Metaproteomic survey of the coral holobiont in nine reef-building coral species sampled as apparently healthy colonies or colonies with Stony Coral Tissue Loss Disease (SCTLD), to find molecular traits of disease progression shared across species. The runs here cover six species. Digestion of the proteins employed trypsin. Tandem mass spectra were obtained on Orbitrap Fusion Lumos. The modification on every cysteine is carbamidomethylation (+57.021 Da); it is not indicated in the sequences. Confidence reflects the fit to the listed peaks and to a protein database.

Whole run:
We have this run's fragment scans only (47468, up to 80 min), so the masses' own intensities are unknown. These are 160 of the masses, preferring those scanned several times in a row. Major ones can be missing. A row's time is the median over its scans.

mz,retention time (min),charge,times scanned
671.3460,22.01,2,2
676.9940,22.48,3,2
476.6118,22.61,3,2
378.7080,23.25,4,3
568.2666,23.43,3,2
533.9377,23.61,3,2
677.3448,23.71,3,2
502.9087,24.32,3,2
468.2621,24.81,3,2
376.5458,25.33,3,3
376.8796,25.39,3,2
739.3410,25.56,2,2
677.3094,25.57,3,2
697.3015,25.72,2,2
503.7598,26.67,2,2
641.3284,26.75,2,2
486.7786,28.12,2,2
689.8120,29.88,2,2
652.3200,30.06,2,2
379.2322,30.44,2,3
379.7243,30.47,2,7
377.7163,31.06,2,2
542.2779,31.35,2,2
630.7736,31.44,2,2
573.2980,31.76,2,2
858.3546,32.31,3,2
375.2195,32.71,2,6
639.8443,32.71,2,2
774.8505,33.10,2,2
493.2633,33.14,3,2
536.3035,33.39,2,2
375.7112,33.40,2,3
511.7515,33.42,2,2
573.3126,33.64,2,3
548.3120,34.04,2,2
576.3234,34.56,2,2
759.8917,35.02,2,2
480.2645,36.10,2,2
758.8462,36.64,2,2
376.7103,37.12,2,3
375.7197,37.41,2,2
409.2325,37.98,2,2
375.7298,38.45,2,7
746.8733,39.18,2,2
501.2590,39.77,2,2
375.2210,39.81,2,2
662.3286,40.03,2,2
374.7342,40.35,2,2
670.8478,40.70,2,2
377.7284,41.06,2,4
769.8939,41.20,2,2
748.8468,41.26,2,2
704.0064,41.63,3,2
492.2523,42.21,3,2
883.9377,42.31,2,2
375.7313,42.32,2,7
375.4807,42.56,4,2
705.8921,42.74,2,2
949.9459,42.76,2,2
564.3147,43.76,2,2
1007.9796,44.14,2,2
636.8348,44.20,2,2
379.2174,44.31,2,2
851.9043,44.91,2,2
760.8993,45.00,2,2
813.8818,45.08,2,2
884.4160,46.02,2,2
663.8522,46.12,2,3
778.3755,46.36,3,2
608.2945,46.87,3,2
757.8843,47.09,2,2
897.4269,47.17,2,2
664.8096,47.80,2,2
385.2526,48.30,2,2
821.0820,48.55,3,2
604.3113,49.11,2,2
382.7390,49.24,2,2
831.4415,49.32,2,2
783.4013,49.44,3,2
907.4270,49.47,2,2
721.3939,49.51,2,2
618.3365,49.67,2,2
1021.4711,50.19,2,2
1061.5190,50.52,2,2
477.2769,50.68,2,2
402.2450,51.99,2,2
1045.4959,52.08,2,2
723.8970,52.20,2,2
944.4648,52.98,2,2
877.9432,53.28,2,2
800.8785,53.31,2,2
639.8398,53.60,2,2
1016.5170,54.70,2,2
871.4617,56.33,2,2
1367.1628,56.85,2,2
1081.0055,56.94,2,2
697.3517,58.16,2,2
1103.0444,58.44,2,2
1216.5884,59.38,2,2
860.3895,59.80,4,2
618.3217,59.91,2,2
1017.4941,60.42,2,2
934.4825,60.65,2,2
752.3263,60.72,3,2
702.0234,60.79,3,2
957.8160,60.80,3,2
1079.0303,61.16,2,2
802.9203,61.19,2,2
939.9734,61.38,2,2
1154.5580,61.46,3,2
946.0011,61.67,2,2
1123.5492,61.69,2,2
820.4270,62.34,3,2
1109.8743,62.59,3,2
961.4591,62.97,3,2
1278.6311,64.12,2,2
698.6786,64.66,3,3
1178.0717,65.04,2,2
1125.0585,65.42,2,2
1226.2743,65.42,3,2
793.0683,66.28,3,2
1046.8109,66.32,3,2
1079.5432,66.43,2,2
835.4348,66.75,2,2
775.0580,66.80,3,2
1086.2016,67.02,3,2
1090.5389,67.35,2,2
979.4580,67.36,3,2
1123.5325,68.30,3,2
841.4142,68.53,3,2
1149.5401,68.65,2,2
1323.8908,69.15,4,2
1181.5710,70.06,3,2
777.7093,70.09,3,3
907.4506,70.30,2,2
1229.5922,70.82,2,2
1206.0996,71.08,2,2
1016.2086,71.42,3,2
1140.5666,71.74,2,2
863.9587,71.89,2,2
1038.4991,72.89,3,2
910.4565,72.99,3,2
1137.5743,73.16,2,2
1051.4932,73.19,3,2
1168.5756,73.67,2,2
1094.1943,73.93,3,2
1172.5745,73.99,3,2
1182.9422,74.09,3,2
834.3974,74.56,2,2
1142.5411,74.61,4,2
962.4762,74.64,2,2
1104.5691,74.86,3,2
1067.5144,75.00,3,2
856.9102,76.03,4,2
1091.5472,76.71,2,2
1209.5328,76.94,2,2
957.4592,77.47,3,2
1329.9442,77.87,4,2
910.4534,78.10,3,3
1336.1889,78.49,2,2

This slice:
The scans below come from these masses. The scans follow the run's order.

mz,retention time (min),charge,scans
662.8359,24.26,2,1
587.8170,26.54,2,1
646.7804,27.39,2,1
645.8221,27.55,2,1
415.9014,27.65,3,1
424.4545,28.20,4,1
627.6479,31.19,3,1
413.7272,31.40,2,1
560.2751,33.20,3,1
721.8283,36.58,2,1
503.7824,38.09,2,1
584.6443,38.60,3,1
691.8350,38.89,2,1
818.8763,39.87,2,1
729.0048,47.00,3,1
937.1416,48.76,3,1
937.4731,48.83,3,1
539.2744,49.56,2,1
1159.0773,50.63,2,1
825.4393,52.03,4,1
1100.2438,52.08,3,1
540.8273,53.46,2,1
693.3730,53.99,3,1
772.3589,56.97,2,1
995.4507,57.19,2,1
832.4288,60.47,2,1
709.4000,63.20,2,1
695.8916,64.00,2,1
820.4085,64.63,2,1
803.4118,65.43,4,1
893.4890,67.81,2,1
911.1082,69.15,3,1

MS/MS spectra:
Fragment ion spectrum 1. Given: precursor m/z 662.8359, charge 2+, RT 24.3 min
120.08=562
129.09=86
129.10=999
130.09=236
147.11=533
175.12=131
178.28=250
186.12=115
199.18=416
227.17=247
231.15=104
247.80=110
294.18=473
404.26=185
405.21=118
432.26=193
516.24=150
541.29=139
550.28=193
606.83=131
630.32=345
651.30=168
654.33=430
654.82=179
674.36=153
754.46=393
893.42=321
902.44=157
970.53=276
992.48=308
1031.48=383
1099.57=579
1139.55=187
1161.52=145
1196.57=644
Peak labels:
147.11 → y(1) +K
294.18 → y(2) +F
651.30 → y(5) +NNE
893.42 → y(7) +NQ
992.48 → y(8) +V
1139.55 → y(9) +F
1196.57 → y(10) +G
186.12 → b(2) +KG
432.26 → b(4) +FV
674.36 → b(6) +NQ
902.44 → b(8) +NN
1031.48 → b(9) +E
516.24 → b(9) 2+
129.10 → y(1)-H2O
130.09 → y(1)-NH3
405.21 → y(3)-H2O
1161.52 → b(10)-NH3
404.26 → a(4)
654.33 → parent-NH3 2+
120.08 → imm. F
Proposed peptide: KGFVNQNNEFK
Assignment confidence: 0.99
Next best: nothing close

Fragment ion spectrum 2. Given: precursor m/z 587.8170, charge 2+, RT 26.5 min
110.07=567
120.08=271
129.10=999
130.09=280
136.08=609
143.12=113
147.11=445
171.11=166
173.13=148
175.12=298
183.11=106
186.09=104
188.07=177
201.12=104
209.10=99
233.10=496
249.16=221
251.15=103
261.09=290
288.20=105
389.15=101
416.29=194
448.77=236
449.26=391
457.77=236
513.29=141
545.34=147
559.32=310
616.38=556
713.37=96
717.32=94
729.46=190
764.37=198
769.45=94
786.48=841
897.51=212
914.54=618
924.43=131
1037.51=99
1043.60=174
Peak labels:
147.11 → y(1) +K
416.29 → y(3) +LR
545.34 → y(4) +E
616.38 → y(5) +A
729.46 → y(6) +L
786.48 → y(7) +G
914.54 → y(8) +Q
457.77 → y(8) 2+
261.09 → b(2) +ME
389.15 → b(3) +Q
129.10 → y(1)-H2O
130.09 → y(1)-NH3
897.51 → y(8)-NH3
448.77 → y(8)-H2O 2+
449.26 → y(8)-NH3 2+
513.29 → y(9)-H2O 2+
233.10 → a(2)
143.12 → internal GL-CO
171.11 → internal GL
186.09 → internal QG
Proposed peptide: MEQGLAELRK
Assignment confidence: 0.99
Next best: nothing close

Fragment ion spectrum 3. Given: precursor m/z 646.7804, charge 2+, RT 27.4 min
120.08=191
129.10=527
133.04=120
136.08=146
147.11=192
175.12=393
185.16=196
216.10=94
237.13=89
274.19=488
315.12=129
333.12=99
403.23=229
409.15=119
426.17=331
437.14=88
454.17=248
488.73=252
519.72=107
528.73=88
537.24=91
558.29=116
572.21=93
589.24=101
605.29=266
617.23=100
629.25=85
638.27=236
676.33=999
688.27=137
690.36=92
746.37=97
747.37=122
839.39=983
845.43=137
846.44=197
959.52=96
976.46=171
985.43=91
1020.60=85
Peak labels:
175.12 → y(1) +R
274.19 → y(2) +V
403.23 → y(3) +E
605.29 → y(5) +SD
676.33 → y(6) +A
839.39 → y(7) +Y
976.46 → y(8) +H
488.73 → y(8) 2+
454.17 → b(4)
617.23 → b(5) +Y
688.27 → b(6) +A
537.24 → y(9)-NH3 2+
437.14 → b(4)-NH3
426.17 → a(4)
589.24 → a(5)
638.27 → parent-NH3 2+
136.08 → imm. Y
Proposed peptide: DSNHYASDEVR
Assignment confidence: 0.99
Next best: nothing close

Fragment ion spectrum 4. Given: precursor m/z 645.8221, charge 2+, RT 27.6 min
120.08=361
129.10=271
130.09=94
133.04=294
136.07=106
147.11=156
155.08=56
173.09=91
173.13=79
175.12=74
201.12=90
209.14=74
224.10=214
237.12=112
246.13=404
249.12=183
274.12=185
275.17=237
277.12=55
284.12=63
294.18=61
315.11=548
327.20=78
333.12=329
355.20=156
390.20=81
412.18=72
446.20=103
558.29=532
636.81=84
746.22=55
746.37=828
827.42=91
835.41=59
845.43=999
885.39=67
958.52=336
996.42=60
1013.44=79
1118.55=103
Peak labels:
147.11 → y(1) +K
275.17 → y(3) +GA
390.20 → y(4) +D
558.29 → y(6) +PA
746.37 → y(8) +TS
845.43 → y(9) +V
958.52 → y(10) +L
1118.55 → y(11) +C
173.09 → b(2) +AT
333.12 → b(3) +C
446.20 → b(4) +L
129.10 → y(1)-H2O
130.09 → y(1)-NH3
201.12 → y(2)-NH3
827.42 → y(9)-H2O
155.08 → b(2)-H2O
315.11 → b(3)-H2O
636.81 → parent-H2O 2+
246.13 → internal CL-CO
274.12 → internal CL
284.12 → internal PAD
412.18 → internal PADGA
133.04 → imm. C(cam)
Proposed peptide: ATCLVTSPADGAK
Assignment confidence: 0.99
Next best: nothing close

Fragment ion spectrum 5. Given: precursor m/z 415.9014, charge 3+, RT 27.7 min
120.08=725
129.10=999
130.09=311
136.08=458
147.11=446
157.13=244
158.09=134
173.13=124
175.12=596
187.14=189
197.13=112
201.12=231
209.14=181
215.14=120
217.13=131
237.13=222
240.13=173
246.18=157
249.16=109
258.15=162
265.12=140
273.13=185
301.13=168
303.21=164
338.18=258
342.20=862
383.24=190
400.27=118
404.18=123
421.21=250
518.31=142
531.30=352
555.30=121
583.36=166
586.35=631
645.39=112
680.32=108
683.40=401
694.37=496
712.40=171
Peak labels:
147.11 → y(1) +K
246.18 → y(2) +V
383.24 → y(3) +H
583.36 → y(5) +SL
712.40 → y(6) +E
258.15 → b(2) +KE
421.21 → b(3) +Y
129.10 → y(1)-H2O
130.09 → y(1)-NH3
240.13 → b(2)-H2O
404.18 → b(3)-NH3
338.18 → internal SLH
136.08 → imm. Y
Proposed peptide: KEYLESLHVK
Assignment confidence: 0.99
Next best: nothing close

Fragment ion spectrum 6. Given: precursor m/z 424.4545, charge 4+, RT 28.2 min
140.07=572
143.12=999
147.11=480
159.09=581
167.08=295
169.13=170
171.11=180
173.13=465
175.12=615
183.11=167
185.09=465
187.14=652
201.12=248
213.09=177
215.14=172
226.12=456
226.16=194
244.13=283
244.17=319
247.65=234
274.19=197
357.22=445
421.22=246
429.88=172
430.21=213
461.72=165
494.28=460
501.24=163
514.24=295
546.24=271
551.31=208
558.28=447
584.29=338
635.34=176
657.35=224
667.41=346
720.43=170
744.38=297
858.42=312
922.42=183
Peak labels:
175.12 → y(1) +R
274.19 → y(2) +V
421.22 → y(3) +M[+15.9949]
558.28 → y(4) +H
922.42 → y(7) +NSY
461.72 → y(7) 2+
357.22 → y(3)-CH4SO
494.28 → y(4)-CH4SO
657.35 → y(5)-CH4SO
744.38 → y(6)-CH4SO
858.42 → y(7)-CH4SO
546.24 → y(8)-NH3 2+
213.09 → b(2)-H2O
159.09 → imm. W
Proposed peptide: ETIDKWNSYHM[+15.9949]VR
Assignment confidence: 0.90
Next best: nothing close

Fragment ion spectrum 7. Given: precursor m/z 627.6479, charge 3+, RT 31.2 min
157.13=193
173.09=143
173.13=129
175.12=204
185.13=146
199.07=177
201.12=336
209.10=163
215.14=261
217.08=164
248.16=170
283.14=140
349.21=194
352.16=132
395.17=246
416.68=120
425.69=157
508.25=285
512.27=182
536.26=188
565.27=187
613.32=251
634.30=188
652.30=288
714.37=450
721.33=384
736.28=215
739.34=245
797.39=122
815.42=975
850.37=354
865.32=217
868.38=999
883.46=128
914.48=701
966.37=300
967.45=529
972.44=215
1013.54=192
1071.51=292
Peak labels: none made
Proposed peptide: none found

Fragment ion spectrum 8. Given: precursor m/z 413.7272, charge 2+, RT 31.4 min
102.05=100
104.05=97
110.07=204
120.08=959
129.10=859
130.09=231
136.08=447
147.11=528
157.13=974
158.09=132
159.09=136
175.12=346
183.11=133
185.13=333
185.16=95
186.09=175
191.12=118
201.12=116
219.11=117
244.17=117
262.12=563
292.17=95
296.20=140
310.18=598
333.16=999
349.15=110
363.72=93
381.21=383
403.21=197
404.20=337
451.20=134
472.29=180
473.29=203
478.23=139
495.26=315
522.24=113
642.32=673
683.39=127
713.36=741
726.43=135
Peak labels:
147.11 → y(1) +K
310.18 → y(2) +Y
381.21 → y(3) +A
495.26 → y(4) +N
642.32 → y(5) +F
713.36 → y(6) +A
185.13 → b(2) +LA
129.10 → y(1)-H2O
130.09 → y(1)-NH3
292.17 → y(2)-H2O
478.23 → y(4)-NH3
157.13 → a(2)
158.09 → internal NA-CO
186.09 → internal NA
191.12 → internal AF-CO
219.11 → internal AF
262.12 → internal FN
333.16 → internal AFN
349.15 → internal NAY
404.20 → internal AFNA
120.08 → imm. F
136.08 → imm. Y
Proposed peptide: LAFNAYK
Assignment confidence: 0.95
Next best: nothing close

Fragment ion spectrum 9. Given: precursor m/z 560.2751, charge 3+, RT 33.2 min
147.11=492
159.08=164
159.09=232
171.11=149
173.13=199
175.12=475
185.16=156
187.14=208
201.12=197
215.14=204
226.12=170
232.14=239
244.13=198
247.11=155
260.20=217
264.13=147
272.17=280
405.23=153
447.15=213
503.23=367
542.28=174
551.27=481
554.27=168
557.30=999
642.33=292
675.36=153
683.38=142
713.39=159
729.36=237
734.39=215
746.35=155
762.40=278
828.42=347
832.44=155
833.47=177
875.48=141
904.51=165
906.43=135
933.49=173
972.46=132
Compared with scan 6, this peptide measures about 15.99 Da lighter. The peaks in common include scan 6's y(1). Moved by the same mass: scan 6's y(3) to 405.23, y(4) to 542.28, y(7) to 906.43.
Peak labels:
175.12 → y(1) +R
405.23 → y(3) +MV
542.28 → y(4) +H
906.43 → y(7) +NSY
554.27 → parent-H2O 3+
159.09 → imm. W
Proposed peptide: ETIDKWNSYHMVR
Assignment confidence: 0.90
Next best: nothing close

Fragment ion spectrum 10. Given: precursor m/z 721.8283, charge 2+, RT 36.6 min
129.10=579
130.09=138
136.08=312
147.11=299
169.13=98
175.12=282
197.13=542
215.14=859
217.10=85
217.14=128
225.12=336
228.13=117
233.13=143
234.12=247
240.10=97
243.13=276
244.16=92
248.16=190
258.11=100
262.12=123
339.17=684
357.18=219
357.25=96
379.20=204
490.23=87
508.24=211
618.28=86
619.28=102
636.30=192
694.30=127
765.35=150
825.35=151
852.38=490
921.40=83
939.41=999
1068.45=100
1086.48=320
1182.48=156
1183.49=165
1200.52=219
Peak labels:
147.11 → y(1) +K
248.16 → y(2) +T
379.20 → y(3) +M
508.24 → y(4) +E
636.30 → y(5) +Q
765.35 → y(6) +E
852.38 → y(7) +S
939.41 → y(8) +S
1086.48 → y(9) +F
1200.52 → y(10) +N
243.13 → b(2) +EL
357.18 → b(3) +N
129.10 → y(1)-H2O
130.09 → y(1)-NH3
490.23 → y(4)-H2O
921.40 → y(8)-H2O
1183.49 → y(10)-NH3
225.12 → b(2)-H2O
339.17 → b(3)-H2O
215.14 → a(2)
228.13 → internal LN
234.12 → internal NF-CO
240.10 → internal EQ-H2O
258.11 → internal EQ
262.12 → internal NF
Proposed peptide: ELNFSSEQEMTK
Assignment confidence: 0.99
Next best: nothing close

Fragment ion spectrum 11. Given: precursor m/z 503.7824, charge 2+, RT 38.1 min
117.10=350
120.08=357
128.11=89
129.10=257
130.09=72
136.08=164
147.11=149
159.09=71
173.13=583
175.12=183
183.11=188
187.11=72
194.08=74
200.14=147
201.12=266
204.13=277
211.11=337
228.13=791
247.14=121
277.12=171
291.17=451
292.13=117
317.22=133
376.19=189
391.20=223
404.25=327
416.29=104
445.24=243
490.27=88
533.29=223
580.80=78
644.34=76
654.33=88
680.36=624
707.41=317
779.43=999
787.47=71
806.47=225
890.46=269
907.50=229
Peak labels:
147.11 → y(1) +K
204.13 → y(2) +G
291.17 → y(3) +S
404.25 → y(4) +L
533.29 → y(5) +E
680.36 → y(6) +F
779.43 → y(7) +V
228.13 → b(2) +VQ
129.10 → y(1)-H2O
130.09 → y(1)-NH3
187.11 → y(2)-NH3
890.46 → y(8)-NH3
445.24 → y(8)-H2O 2+
211.11 → b(2)-NH3
200.14 → a(2)
173.13 → internal LS-CO
183.11 → internal LS-H2O
201.12 → internal LS
247.14 → internal VF
277.12 → internal FE
376.19 → internal VFE
120.08 → imm. F
Proposed peptide: VQVFELSGK
Assignment confidence: 0.99
Next best: nothing close

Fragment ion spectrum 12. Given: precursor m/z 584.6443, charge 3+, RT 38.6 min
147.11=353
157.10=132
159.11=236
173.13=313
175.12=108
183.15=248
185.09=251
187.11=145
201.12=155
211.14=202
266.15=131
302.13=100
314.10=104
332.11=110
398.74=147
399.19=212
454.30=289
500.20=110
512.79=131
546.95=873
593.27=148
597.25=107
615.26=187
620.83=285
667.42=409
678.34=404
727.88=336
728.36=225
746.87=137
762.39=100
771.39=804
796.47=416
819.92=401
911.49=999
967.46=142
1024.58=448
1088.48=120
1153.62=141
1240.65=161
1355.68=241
Peak labels: none made
Proposed peptide: not identified

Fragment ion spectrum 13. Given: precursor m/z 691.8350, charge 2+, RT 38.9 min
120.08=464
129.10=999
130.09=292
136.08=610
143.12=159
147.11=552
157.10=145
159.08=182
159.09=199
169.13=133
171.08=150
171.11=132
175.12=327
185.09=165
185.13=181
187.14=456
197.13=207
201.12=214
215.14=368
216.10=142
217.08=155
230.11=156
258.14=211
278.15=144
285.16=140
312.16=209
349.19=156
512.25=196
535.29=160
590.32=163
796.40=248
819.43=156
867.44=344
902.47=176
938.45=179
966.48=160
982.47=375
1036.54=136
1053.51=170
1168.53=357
Peak labels:
147.11 → y(1) +K
278.15 → y(2) +M
349.19 → y(3) +A
512.25 → y(4) +Y
796.40 → y(7) +GNL
867.44 → y(8) +A
982.47 → y(9) +D
1168.53 → y(11) +DA
215.14 → b(2) +LT
129.10 → y(1)-H2O
130.09 → y(1)-NH3
197.13 → b(2)-H2O
312.16 → b(3)-H2O
187.14 → a(2)
217.08 → internal TD
285.16 → internal GNL
136.08 → imm. Y
Proposed peptide: LTDADAGNLYAMK
Assignment confidence: 0.99
Next best: nothing close

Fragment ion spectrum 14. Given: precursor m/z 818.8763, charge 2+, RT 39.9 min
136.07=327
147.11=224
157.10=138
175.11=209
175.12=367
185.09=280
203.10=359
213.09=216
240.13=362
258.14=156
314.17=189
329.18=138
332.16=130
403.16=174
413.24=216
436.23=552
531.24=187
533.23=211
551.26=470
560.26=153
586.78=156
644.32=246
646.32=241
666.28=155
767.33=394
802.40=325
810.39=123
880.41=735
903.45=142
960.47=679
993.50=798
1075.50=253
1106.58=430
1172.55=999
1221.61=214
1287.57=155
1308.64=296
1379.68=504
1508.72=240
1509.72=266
Peak labels:
175.12 → y(1) +R
533.23 → y(4) +NED
646.32 → y(5) +I
903.45 → y(8) +SGI
960.47 → y(9) +G
1075.50 → y(10) +D
1172.55 → y(11) +P
586.78 → y(11) 2+
1287.57 → y(12) +D
203.10 → b(2) +TT
185.09 → b(2)-H2O
332.16 → b(3)-H2O
175.11 → a(2)
240.13 → internal SGI-H2O
258.14 → internal SGI
Proposed peptide: TTFDPDGSGIINEDR
Assignment confidence: 0.99
Next best: nothing close

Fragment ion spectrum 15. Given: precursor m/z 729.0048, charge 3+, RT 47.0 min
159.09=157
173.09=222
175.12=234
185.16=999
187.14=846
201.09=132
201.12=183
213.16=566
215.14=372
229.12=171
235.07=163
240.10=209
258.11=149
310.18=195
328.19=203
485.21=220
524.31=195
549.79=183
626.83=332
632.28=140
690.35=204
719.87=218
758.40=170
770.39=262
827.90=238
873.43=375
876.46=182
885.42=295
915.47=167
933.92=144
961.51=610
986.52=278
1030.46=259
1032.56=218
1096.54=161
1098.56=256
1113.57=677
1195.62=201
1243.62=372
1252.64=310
Peak labels: none made
Proposed peptide: no reliable match

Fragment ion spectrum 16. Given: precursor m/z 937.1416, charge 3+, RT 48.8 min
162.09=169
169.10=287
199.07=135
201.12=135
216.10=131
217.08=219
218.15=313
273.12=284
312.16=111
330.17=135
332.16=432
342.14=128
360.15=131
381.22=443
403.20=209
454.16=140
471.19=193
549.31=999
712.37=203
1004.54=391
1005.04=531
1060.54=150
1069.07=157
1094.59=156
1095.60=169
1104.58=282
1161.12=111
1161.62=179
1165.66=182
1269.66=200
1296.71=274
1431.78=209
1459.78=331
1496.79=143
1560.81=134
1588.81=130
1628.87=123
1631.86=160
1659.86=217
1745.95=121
Peak labels:
218.15 → y(2) +AK
381.22 → y(3) +Y
549.31 → y(5) +PA
712.37 → y(6) +Y
1004.54 → y(18) 2+
1069.07 → y(19) 2+ +E
1104.58 → y(20) 2+ +A
1161.12 → y(21) 2+ +L
273.12 → b(3) +SGQ
360.15 → b(4) +S
201.12 → y(2)-NH3
1060.54 → y(19)-NH3 2+
342.14 → b(4)-H2O
471.19 → b(5)-H2O
1431.78 → b(14)-H2O
169.10 → internal PA
199.07 → internal SE-H2O
216.10 → internal QS
217.08 → internal SE
312.16 → internal SEL-H2O
330.17 → internal SEL
332.16 → internal YPA
403.20 → internal PAYA
1005.04 → y(18) 2+ isotope
1161.62 → y(21) 2+ isotope
Proposed peptide: SGQSELAEPIAIRPTSETVMYPAYAK
Assignment confidence: 0.90
Next best: nothing close

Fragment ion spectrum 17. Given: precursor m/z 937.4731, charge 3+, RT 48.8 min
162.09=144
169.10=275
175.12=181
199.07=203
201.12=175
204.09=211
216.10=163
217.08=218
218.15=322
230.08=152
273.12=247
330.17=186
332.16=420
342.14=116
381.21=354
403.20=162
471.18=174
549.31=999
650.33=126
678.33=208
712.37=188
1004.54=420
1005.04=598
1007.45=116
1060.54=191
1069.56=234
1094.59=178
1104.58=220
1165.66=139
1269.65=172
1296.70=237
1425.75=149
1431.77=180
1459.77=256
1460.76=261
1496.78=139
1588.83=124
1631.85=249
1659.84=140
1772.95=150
Peak labels:
218.15 → y(2) +AK
381.21 → y(3) +Y
549.31 → y(5) +PA
712.37 → y(6) +Y
1004.54 → y(18) 2+
1104.58 → y(20) 2+ +AE
273.12 → b(3) +SGQ
201.12 → y(2)-NH3
1060.54 → y(19)-NH3 2+
342.14 → b(4)-H2O
471.18 → b(5)-H2O
1431.77 → b(14)-H2O
330.17 → internal SEL
332.16 → internal YPA
403.20 → internal PAYA
1005.04 → y(18) 2+ isotope
Proposed peptide: SGQSELAEPIAIRPTSETVMYPAYAK as its M+1 isotope
Assignment confidence: 0.90
Next best: nothing close

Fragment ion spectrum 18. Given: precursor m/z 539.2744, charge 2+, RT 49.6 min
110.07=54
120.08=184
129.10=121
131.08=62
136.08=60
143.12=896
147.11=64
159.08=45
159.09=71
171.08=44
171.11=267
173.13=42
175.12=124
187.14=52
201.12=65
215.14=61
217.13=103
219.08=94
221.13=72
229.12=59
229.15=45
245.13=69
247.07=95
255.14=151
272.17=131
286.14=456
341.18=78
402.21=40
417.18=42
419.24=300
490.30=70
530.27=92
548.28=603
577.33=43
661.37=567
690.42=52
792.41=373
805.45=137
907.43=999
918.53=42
Peak labels:
175.12 → y(1) +R
272.17 → y(2) +P
419.24 → y(3) +F
548.28 → y(4) +E
661.37 → y(5) +I
792.41 → y(6) +M
907.43 → y(7) +D
171.11 → b(2) +GI
286.14 → b(3) +D
417.18 → b(4) +M
255.14 → y(2)-NH3
402.21 → y(3)-NH3
530.27 → y(4)-H2O
143.12 → a(2)
201.12 → internal ID-CO
219.08 → internal DM-CO
229.12 → internal ID
245.13 → internal MI
247.07 → internal DM
120.08 → imm. F
Proposed peptide: GIDMIEFPR
Assignment confidence: 0.99
Next best: nothing close

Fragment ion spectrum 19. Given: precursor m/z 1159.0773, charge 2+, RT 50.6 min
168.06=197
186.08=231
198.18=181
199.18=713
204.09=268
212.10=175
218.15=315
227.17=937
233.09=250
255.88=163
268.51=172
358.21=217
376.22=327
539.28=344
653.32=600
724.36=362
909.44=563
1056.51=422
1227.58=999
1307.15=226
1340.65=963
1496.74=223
Peak labels:
218.15 → y(2) +AK
376.22 → y(4) +SA
539.28 → y(5) +Y
653.32 → y(6) +N
724.36 → y(7) +A
909.44 → y(9) +GQ
1056.51 → y(10) +F
1227.58 → y(12) +GN
1340.65 → y(13) +L
1496.74 → y(15) +GV
227.17 → b(2) +II
358.21 → b(3) +M
199.18 → a(2)
233.09 → internal MT
Proposed peptide: IIMTSSTSGVLGNFGQANYSAAK
Assignment confidence: 0.99
Next best: nothing close

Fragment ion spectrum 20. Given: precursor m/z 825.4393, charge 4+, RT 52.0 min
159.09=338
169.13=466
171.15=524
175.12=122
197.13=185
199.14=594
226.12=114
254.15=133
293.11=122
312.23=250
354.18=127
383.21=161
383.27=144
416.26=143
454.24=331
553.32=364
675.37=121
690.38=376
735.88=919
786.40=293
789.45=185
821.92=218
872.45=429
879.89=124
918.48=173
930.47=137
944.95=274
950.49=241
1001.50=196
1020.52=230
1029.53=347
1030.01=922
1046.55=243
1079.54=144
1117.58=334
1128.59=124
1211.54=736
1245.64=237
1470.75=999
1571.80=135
Peak labels:
175.12 → y(1) +R
416.26 → y(3) +QL
553.32 → y(4) +H
690.38 → y(5) +H
789.45 → y(6) +V
918.48 → y(7) +E
1046.55 → y(8) +Q
1117.58 → y(9) +A
1245.64 → y(10) +Q
1470.75 → y(12) +PQ
735.88 → y(12) 2+
1571.80 → y(13) +T
786.40 → y(13) 2+
821.92 → y(14) 2+ +A
872.45 → y(15) 2+ +T
950.49 → y(17) 2+ +GV
1029.53 → y(19) 2+ +GT
199.14 → b(2) +VV
312.23 → b(3) +I
383.27 → b(4) +A
675.37 → b(6) +YE
1020.52 → y(19)-H2O 2+
171.15 → a(2)
169.13 → internal PV-CO
197.13 → internal PV
226.12 → internal PQ
293.11 → internal YE
354.18 → internal PQQ
383.21 → internal PVW
454.24 → internal PVWA
159.09 → imm. W
Proposed peptide: VVIAYEPVWAIGTGVTATPQQAQEVHHQLR
Assignment confidence: 0.99
Next best: nothing close

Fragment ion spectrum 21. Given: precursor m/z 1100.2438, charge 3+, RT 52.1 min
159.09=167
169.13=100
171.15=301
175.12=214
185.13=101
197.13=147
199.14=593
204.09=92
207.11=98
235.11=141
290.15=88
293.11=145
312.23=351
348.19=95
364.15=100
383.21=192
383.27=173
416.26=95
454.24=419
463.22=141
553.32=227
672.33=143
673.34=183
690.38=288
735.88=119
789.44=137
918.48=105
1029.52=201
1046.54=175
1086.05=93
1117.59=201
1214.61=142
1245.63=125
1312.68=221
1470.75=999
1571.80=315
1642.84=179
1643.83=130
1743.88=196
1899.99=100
Same neutral mass as scan 20, at another charge and at about the same time. Shared peaks include scan 20's y(7), y(8), y(9), y(10), y(12), y(12) 2+, y(13) and y(19) 2+.
Peak labels:
175.12 → y(1) +R
416.26 → y(3) +QL
553.32 → y(4) +H
690.38 → y(5) +H
789.44 → y(6) +V
918.48 → y(7) +E
1046.54 → y(8) +Q
1117.59 → y(9) +A
1245.63 → y(10) +Q
1470.75 → y(12) +PQ
735.88 → y(12) 2+
1571.80 → y(13) +T
1642.84 → y(14) +A
1743.88 → y(15) +T
1899.99 → y(17) +GV
1029.52 → y(19) 2+ +GT
1086.05 → y(20) 2+ +I
1214.61 → y(22) 2+ +WA
1312.68 → y(24) 2+ +PV
199.14 → b(2) +VV
312.23 → b(3) +I
383.27 → b(4) +A
673.34 → y(5)-NH3
171.15 → a(2)
169.13 → internal PV-CO
185.13 → internal IA
197.13 → internal PV
207.11 → internal AY-CO
235.11 → internal AY
293.11 → internal YE
348.19 → internal IAY
364.15 → internal AYE
383.21 → internal PVW
454.24 → internal PVWA
159.09 → imm. W
Proposed peptide: VVIAYEPVWAIGTGVTATPQQAQEVHHQLR
Assignment confidence: 0.90
Next best: nothing close

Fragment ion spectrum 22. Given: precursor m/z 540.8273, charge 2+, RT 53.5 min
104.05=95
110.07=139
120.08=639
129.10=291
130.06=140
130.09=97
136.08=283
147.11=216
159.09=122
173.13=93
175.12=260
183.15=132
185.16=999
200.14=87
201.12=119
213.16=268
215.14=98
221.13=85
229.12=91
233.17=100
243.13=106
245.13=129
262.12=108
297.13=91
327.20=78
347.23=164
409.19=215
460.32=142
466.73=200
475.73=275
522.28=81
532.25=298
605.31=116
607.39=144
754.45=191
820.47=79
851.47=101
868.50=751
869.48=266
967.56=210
Peak labels:
147.11 → y(1) +K
347.23 → y(3) +TV
460.32 → y(4) +L
607.39 → y(5) +F
754.45 → y(6) +F
868.50 → y(7) +N
967.56 → y(8) +V
213.16 → b(2) +IV
327.20 → b(3) +N
129.10 → y(1)-H2O
130.09 → y(1)-NH3
851.47 → y(7)-NH3
185.16 → a(2)
173.13 → internal TV-CO
201.12 → internal TV
215.14 → internal LT
262.12 → internal NF
409.19 → internal NFF
522.28 → internal NFFL
120.08 → imm. F
Proposed peptide: IVNFFLTVK
Assignment confidence: 0.99
Next best: nothing close

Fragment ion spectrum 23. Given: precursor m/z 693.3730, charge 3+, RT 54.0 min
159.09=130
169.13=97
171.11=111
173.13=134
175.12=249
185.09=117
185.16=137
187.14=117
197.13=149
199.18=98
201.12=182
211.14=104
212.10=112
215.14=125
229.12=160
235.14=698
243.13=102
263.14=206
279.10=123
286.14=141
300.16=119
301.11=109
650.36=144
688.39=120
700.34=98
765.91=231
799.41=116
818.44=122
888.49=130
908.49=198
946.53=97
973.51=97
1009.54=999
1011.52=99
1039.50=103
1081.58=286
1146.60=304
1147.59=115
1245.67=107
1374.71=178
Peak labels:
175.12 → y(1) +R
700.34 → y(5)
799.41 → y(6) +V
1009.54 → y(8) +PL
1146.60 → y(9) +H
1245.67 → y(10) +V
1374.71 → y(11) +E
765.91 → y(13) 2+ +GV
908.49 → y(16) 2+ +ATL
263.14 → b(2) +YV
235.14 → a(2)
171.11 → internal VA
187.14 → internal TL-CO
197.13 → internal TL-H2O
201.12 → internal VE-CO
211.14 → internal PL
215.14 → internal TL
229.12 → internal VE
286.14 → internal GVE
Proposed peptide: YVATLGVEVHPLVFYTNR
Assignment confidence: 0.99
Next best: nothing close

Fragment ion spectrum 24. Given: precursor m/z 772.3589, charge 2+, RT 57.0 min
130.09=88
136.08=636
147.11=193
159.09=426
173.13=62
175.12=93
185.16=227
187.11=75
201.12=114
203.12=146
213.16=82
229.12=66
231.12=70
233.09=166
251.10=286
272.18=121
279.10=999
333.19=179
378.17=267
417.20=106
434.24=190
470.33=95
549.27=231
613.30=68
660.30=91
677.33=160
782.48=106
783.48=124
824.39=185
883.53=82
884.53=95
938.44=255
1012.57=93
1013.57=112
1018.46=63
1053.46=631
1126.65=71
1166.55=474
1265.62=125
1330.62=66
Peak labels:
147.11 → y(1) +K
333.19 → y(2) +W
434.24 → y(3) +T
549.27 → y(4) +D
677.33 → y(5) +Q
824.39 → y(6) +F
938.44 → y(7) +N
1053.46 → y(8) +D
1166.55 → y(9) +L
1265.62 → y(10) +V
279.10 → b(2) +YD
378.17 → b(3) +V
130.09 → y(1)-NH3
660.30 → y(5)-NH3
251.10 → a(2)
185.16 → internal VL-CO
201.12 → internal LD-CO
213.16 → internal VL
229.12 → internal LD
136.08 → imm. Y
159.09 → imm. W
Proposed peptide: YDVLDNFQDTWK
Assignment confidence: 0.99
Next best: nothing close

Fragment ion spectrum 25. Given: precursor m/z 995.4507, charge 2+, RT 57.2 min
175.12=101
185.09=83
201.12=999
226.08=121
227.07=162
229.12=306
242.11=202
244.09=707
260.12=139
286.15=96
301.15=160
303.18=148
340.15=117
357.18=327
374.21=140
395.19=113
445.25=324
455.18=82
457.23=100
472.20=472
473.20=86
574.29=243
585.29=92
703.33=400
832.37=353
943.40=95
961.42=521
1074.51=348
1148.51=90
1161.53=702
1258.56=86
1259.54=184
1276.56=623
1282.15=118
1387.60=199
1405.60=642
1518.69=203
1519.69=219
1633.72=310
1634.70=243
Peak labels:
303.18 → y(2) +RQ
374.21 → y(3) +A
445.25 → y(4) +A
574.29 → y(5) +E
703.33 → y(6) +E
832.37 → y(7) +E
961.42 → y(8) +E
1074.51 → y(9) +L
1161.53 → y(10) +S
1276.56 → y(11) +D
1405.60 → y(12) +E
1518.69 → y(13) +L
1633.72 → y(14) +D
229.12 → b(2) +DI
357.18 → b(3) +Q
472.20 → b(4) +D
585.29 → b(5) +L
286.15 → y(2)-NH3
943.40 → y(8)-H2O
1258.56 → y(11)-H2O
1259.54 → y(11)-NH3
1387.60 → y(12)-H2O
340.15 → b(3)-NH3
455.18 → b(4)-NH3
201.12 → a(2)
244.09 → internal QD
1519.69 → y(13) isotope
Proposed peptide: DIQDLEDSLEEEEAARQ
Assignment confidence: 0.99
Next best: nothing close

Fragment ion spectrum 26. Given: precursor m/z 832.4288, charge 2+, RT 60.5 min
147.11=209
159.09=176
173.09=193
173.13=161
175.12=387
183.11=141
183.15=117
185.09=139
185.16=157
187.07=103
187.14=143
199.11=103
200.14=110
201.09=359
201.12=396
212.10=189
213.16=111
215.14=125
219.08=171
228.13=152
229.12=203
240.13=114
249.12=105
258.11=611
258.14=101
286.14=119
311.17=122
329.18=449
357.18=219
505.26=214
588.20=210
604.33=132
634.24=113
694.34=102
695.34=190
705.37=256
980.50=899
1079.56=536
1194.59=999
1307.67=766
Peak labels:
175.12 → y(1) +R
505.26 → y(4) +QAM
604.33 → y(5) +V
705.37 → y(6) +T
980.50 → y(8) +FQ
1079.56 → y(9) +V
1194.59 → y(10) +D
1307.67 → y(11) +I
201.09 → b(2) +AE
258.11 → b(3) +G
357.18 → b(4) +V
173.09 → a(2)
329.18 → a(4)
173.13 → internal TV-CO
183.11 → internal TV-H2O
185.16 → internal VI-CO
187.07 → internal EG
200.14 → internal VQ-CO
201.12 → internal TV
213.16 → internal VI
228.13 → internal VQ
229.12 → internal ID
286.14 → internal EGV
Proposed peptide: AEGVIDVFQTVQAMR
Assignment confidence: 0.99
Next best: nothing close

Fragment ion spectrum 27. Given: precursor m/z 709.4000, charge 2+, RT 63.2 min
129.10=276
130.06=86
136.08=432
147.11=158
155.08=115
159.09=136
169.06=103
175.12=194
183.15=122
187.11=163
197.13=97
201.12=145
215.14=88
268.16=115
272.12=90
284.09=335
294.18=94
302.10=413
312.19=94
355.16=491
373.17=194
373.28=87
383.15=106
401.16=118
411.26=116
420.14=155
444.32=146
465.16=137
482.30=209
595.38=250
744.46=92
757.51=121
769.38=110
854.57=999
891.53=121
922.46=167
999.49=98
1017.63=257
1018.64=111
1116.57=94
Peak labels:
147.11 → y(1) +K
373.28 → y(3) +LL
444.32 → y(4) +A
757.51 → y(7) +TLV
854.57 → y(8) +P
1017.63 → y(9) +Y
302.10 → b(3) +EGD
401.16 → b(4) +V
129.10 → y(1)-H2O
169.06 → b(2)-H2O
284.09 → b(3)-H2O
383.15 → b(4)-H2O
373.17 → a(4)
197.13 → internal TL-H2O
215.14 → internal TL
272.12 → internal GDV
294.18 → internal PTL-H2O
312.19 → internal PTL
411.26 → internal PTLV
482.30 → internal PTLVA
595.38 → internal PTLVAL
136.08 → imm. Y
Proposed peptide: EGDVYPTLVALLK
Assignment confidence: 0.99
Next best: nothing close

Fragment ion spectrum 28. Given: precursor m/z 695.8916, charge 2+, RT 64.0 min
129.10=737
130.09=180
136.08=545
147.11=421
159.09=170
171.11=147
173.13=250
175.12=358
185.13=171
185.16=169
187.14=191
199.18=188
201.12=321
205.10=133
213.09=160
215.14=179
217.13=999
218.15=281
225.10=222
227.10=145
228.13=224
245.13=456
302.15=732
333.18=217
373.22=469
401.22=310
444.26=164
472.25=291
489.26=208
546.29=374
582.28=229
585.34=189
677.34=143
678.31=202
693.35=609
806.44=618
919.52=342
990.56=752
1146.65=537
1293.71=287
Peak labels:
147.11 → y(1) +K
218.15 → y(2) +A
333.18 → y(3) +D
489.26 → y(5) +GV
546.29 → y(6) +G
693.35 → y(7) +F
806.44 → y(8) +L
919.52 → y(9) +L
990.56 → y(10) +A
1146.65 → y(12) +GV
1293.71 → y(13) +F
245.13 → b(2) +PF
302.15 → b(3) +G
401.22 → b(4) +V
472.25 → b(5) +A
585.34 → b(6) +L
129.10 → y(1)-H2O
130.09 → y(1)-NH3
201.12 → y(2)-NH3
217.13 → a(2)
373.22 → a(4)
444.26 → a(5)
171.11 → internal VA
185.13 → internal AL
205.10 → internal FG
228.13 → internal GVA
Proposed peptide: PFGVALLFGGVDAK
Assignment confidence: 0.99
Next best: nothing close

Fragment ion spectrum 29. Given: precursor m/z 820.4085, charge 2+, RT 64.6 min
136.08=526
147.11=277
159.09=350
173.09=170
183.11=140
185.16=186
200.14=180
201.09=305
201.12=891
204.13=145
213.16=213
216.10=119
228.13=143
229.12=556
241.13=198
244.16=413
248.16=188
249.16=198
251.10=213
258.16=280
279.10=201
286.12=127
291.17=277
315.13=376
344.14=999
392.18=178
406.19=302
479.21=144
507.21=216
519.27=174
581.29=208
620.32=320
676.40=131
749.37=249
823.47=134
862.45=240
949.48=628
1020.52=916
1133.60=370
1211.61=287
Peak labels:
147.11 → y(1) +K
204.13 → y(2) +G
291.17 → y(3) +S
406.19 → y(4) +D
519.27 → y(5) +I
620.32 → y(6) +T
749.37 → y(7) +E
862.45 → y(8) +L
949.48 → y(9) +S
1020.52 → y(10) +A
1133.60 → y(11) +L
229.12 → b(2) +DL
344.14 → b(3) +D
507.21 → b(4) +Y
201.12 → a(2)
479.21 → a(4)
251.10 → internal DY-CO
279.10 → internal DY
392.18 → internal LDY
136.08 → imm. Y
Proposed peptide: DLDYLASLETIDSGK
Assignment confidence: 0.99
Next best: nothing close

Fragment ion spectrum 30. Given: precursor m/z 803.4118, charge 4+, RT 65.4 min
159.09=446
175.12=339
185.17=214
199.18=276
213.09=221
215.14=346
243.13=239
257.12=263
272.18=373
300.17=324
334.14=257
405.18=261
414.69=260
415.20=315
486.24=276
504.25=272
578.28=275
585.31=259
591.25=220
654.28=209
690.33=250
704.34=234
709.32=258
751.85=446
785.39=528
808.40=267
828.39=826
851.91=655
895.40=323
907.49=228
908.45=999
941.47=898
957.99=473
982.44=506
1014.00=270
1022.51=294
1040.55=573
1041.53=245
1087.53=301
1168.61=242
Peak labels:
175.12 → y(1) +R
1087.53 → y(9)
751.85 → y(13) 2+
808.40 → y(14) 2+ +L
851.91 → y(15) 2+ +S
908.45 → y(16) 2+ +L
957.99 → y(17) 2+ +V
828.39 → b(7)
414.69 → b(7) 2+
941.47 → b(8) +L
1040.55 → b(9) +V
1168.61 → b(10) +Q
213.09 → internal PD
257.12 → internal QQ
Proposed peptide: RPTDTQELVQQVLSLATQDSDNPDLRDR
Assignment confidence: 0.90
Next best: nothing close

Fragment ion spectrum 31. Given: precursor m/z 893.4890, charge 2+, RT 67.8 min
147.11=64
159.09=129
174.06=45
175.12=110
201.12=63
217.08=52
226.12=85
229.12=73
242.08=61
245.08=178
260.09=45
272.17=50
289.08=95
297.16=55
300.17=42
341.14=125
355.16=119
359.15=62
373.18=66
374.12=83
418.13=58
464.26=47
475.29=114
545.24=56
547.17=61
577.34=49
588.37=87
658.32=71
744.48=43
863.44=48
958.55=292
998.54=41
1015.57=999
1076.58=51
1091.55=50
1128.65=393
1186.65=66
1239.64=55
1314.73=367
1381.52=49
Peak labels: none made
Proposed peptide: unassigned

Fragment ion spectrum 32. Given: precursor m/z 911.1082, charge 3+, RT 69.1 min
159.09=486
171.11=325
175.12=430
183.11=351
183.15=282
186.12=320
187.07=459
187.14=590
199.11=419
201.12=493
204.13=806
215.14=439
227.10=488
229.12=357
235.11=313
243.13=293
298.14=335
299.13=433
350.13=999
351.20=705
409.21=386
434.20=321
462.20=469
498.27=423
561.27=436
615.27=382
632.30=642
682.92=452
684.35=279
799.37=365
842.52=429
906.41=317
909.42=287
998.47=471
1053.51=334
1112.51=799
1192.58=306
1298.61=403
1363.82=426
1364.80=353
Peak labels: none made
Proposed peptide: no confident match

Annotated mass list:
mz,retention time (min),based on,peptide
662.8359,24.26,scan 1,KGFVNQNNEFK
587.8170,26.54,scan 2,MEQGLAELRK
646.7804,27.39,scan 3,DSNHYASDEVR
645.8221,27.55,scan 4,ATCLVTSPADGAK
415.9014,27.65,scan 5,KEYLESLHVK
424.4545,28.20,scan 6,ETIDKWNSYHM[+15.9949]VR
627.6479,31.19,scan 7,not assigned
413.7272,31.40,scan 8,LAFNAYK
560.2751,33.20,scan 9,ETIDKWNSYHMVR
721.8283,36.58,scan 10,ELNFSSEQEMTK
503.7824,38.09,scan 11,VQVFELSGK
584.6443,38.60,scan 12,not assigned
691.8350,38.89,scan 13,LTDADAGNLYAMK
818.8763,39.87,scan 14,TTFDPDGSGIINEDR
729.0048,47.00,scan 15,not assigned
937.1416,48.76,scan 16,SGQSELAEPIAIRPTSETVMYPAYAK
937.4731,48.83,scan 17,SGQSELAEPIAIRPTSETVMYPAYAK as its M+1 isotope
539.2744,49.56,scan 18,GIDMIEFPR
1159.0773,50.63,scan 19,IIMTSSTSGVLGNFGQANYSAAK
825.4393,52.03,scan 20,VVIAYEPVWAIGTGVTATPQQAQEVHHQLR
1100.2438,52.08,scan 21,VVIAYEPVWAIGTGVTATPQQAQEVHHQLR
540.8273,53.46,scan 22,IVNFFLTVK
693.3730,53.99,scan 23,YVATLGVEVHPLVFYTNR
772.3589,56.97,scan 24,YDVLDNFQDTWK
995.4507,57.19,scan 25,DIQDLEDSLEEEEAARQ
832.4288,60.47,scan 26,AEGVIDVFQTVQAMR
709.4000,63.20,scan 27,EGDVYPTLVALLK
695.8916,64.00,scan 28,PFGVALLFGGVDAK
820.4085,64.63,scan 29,DLDYLASLETIDSGK
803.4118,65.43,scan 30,RPTDTQELVQQVLSLATQDSDNPDLRDR
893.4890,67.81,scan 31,not assigned
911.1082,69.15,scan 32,not assigned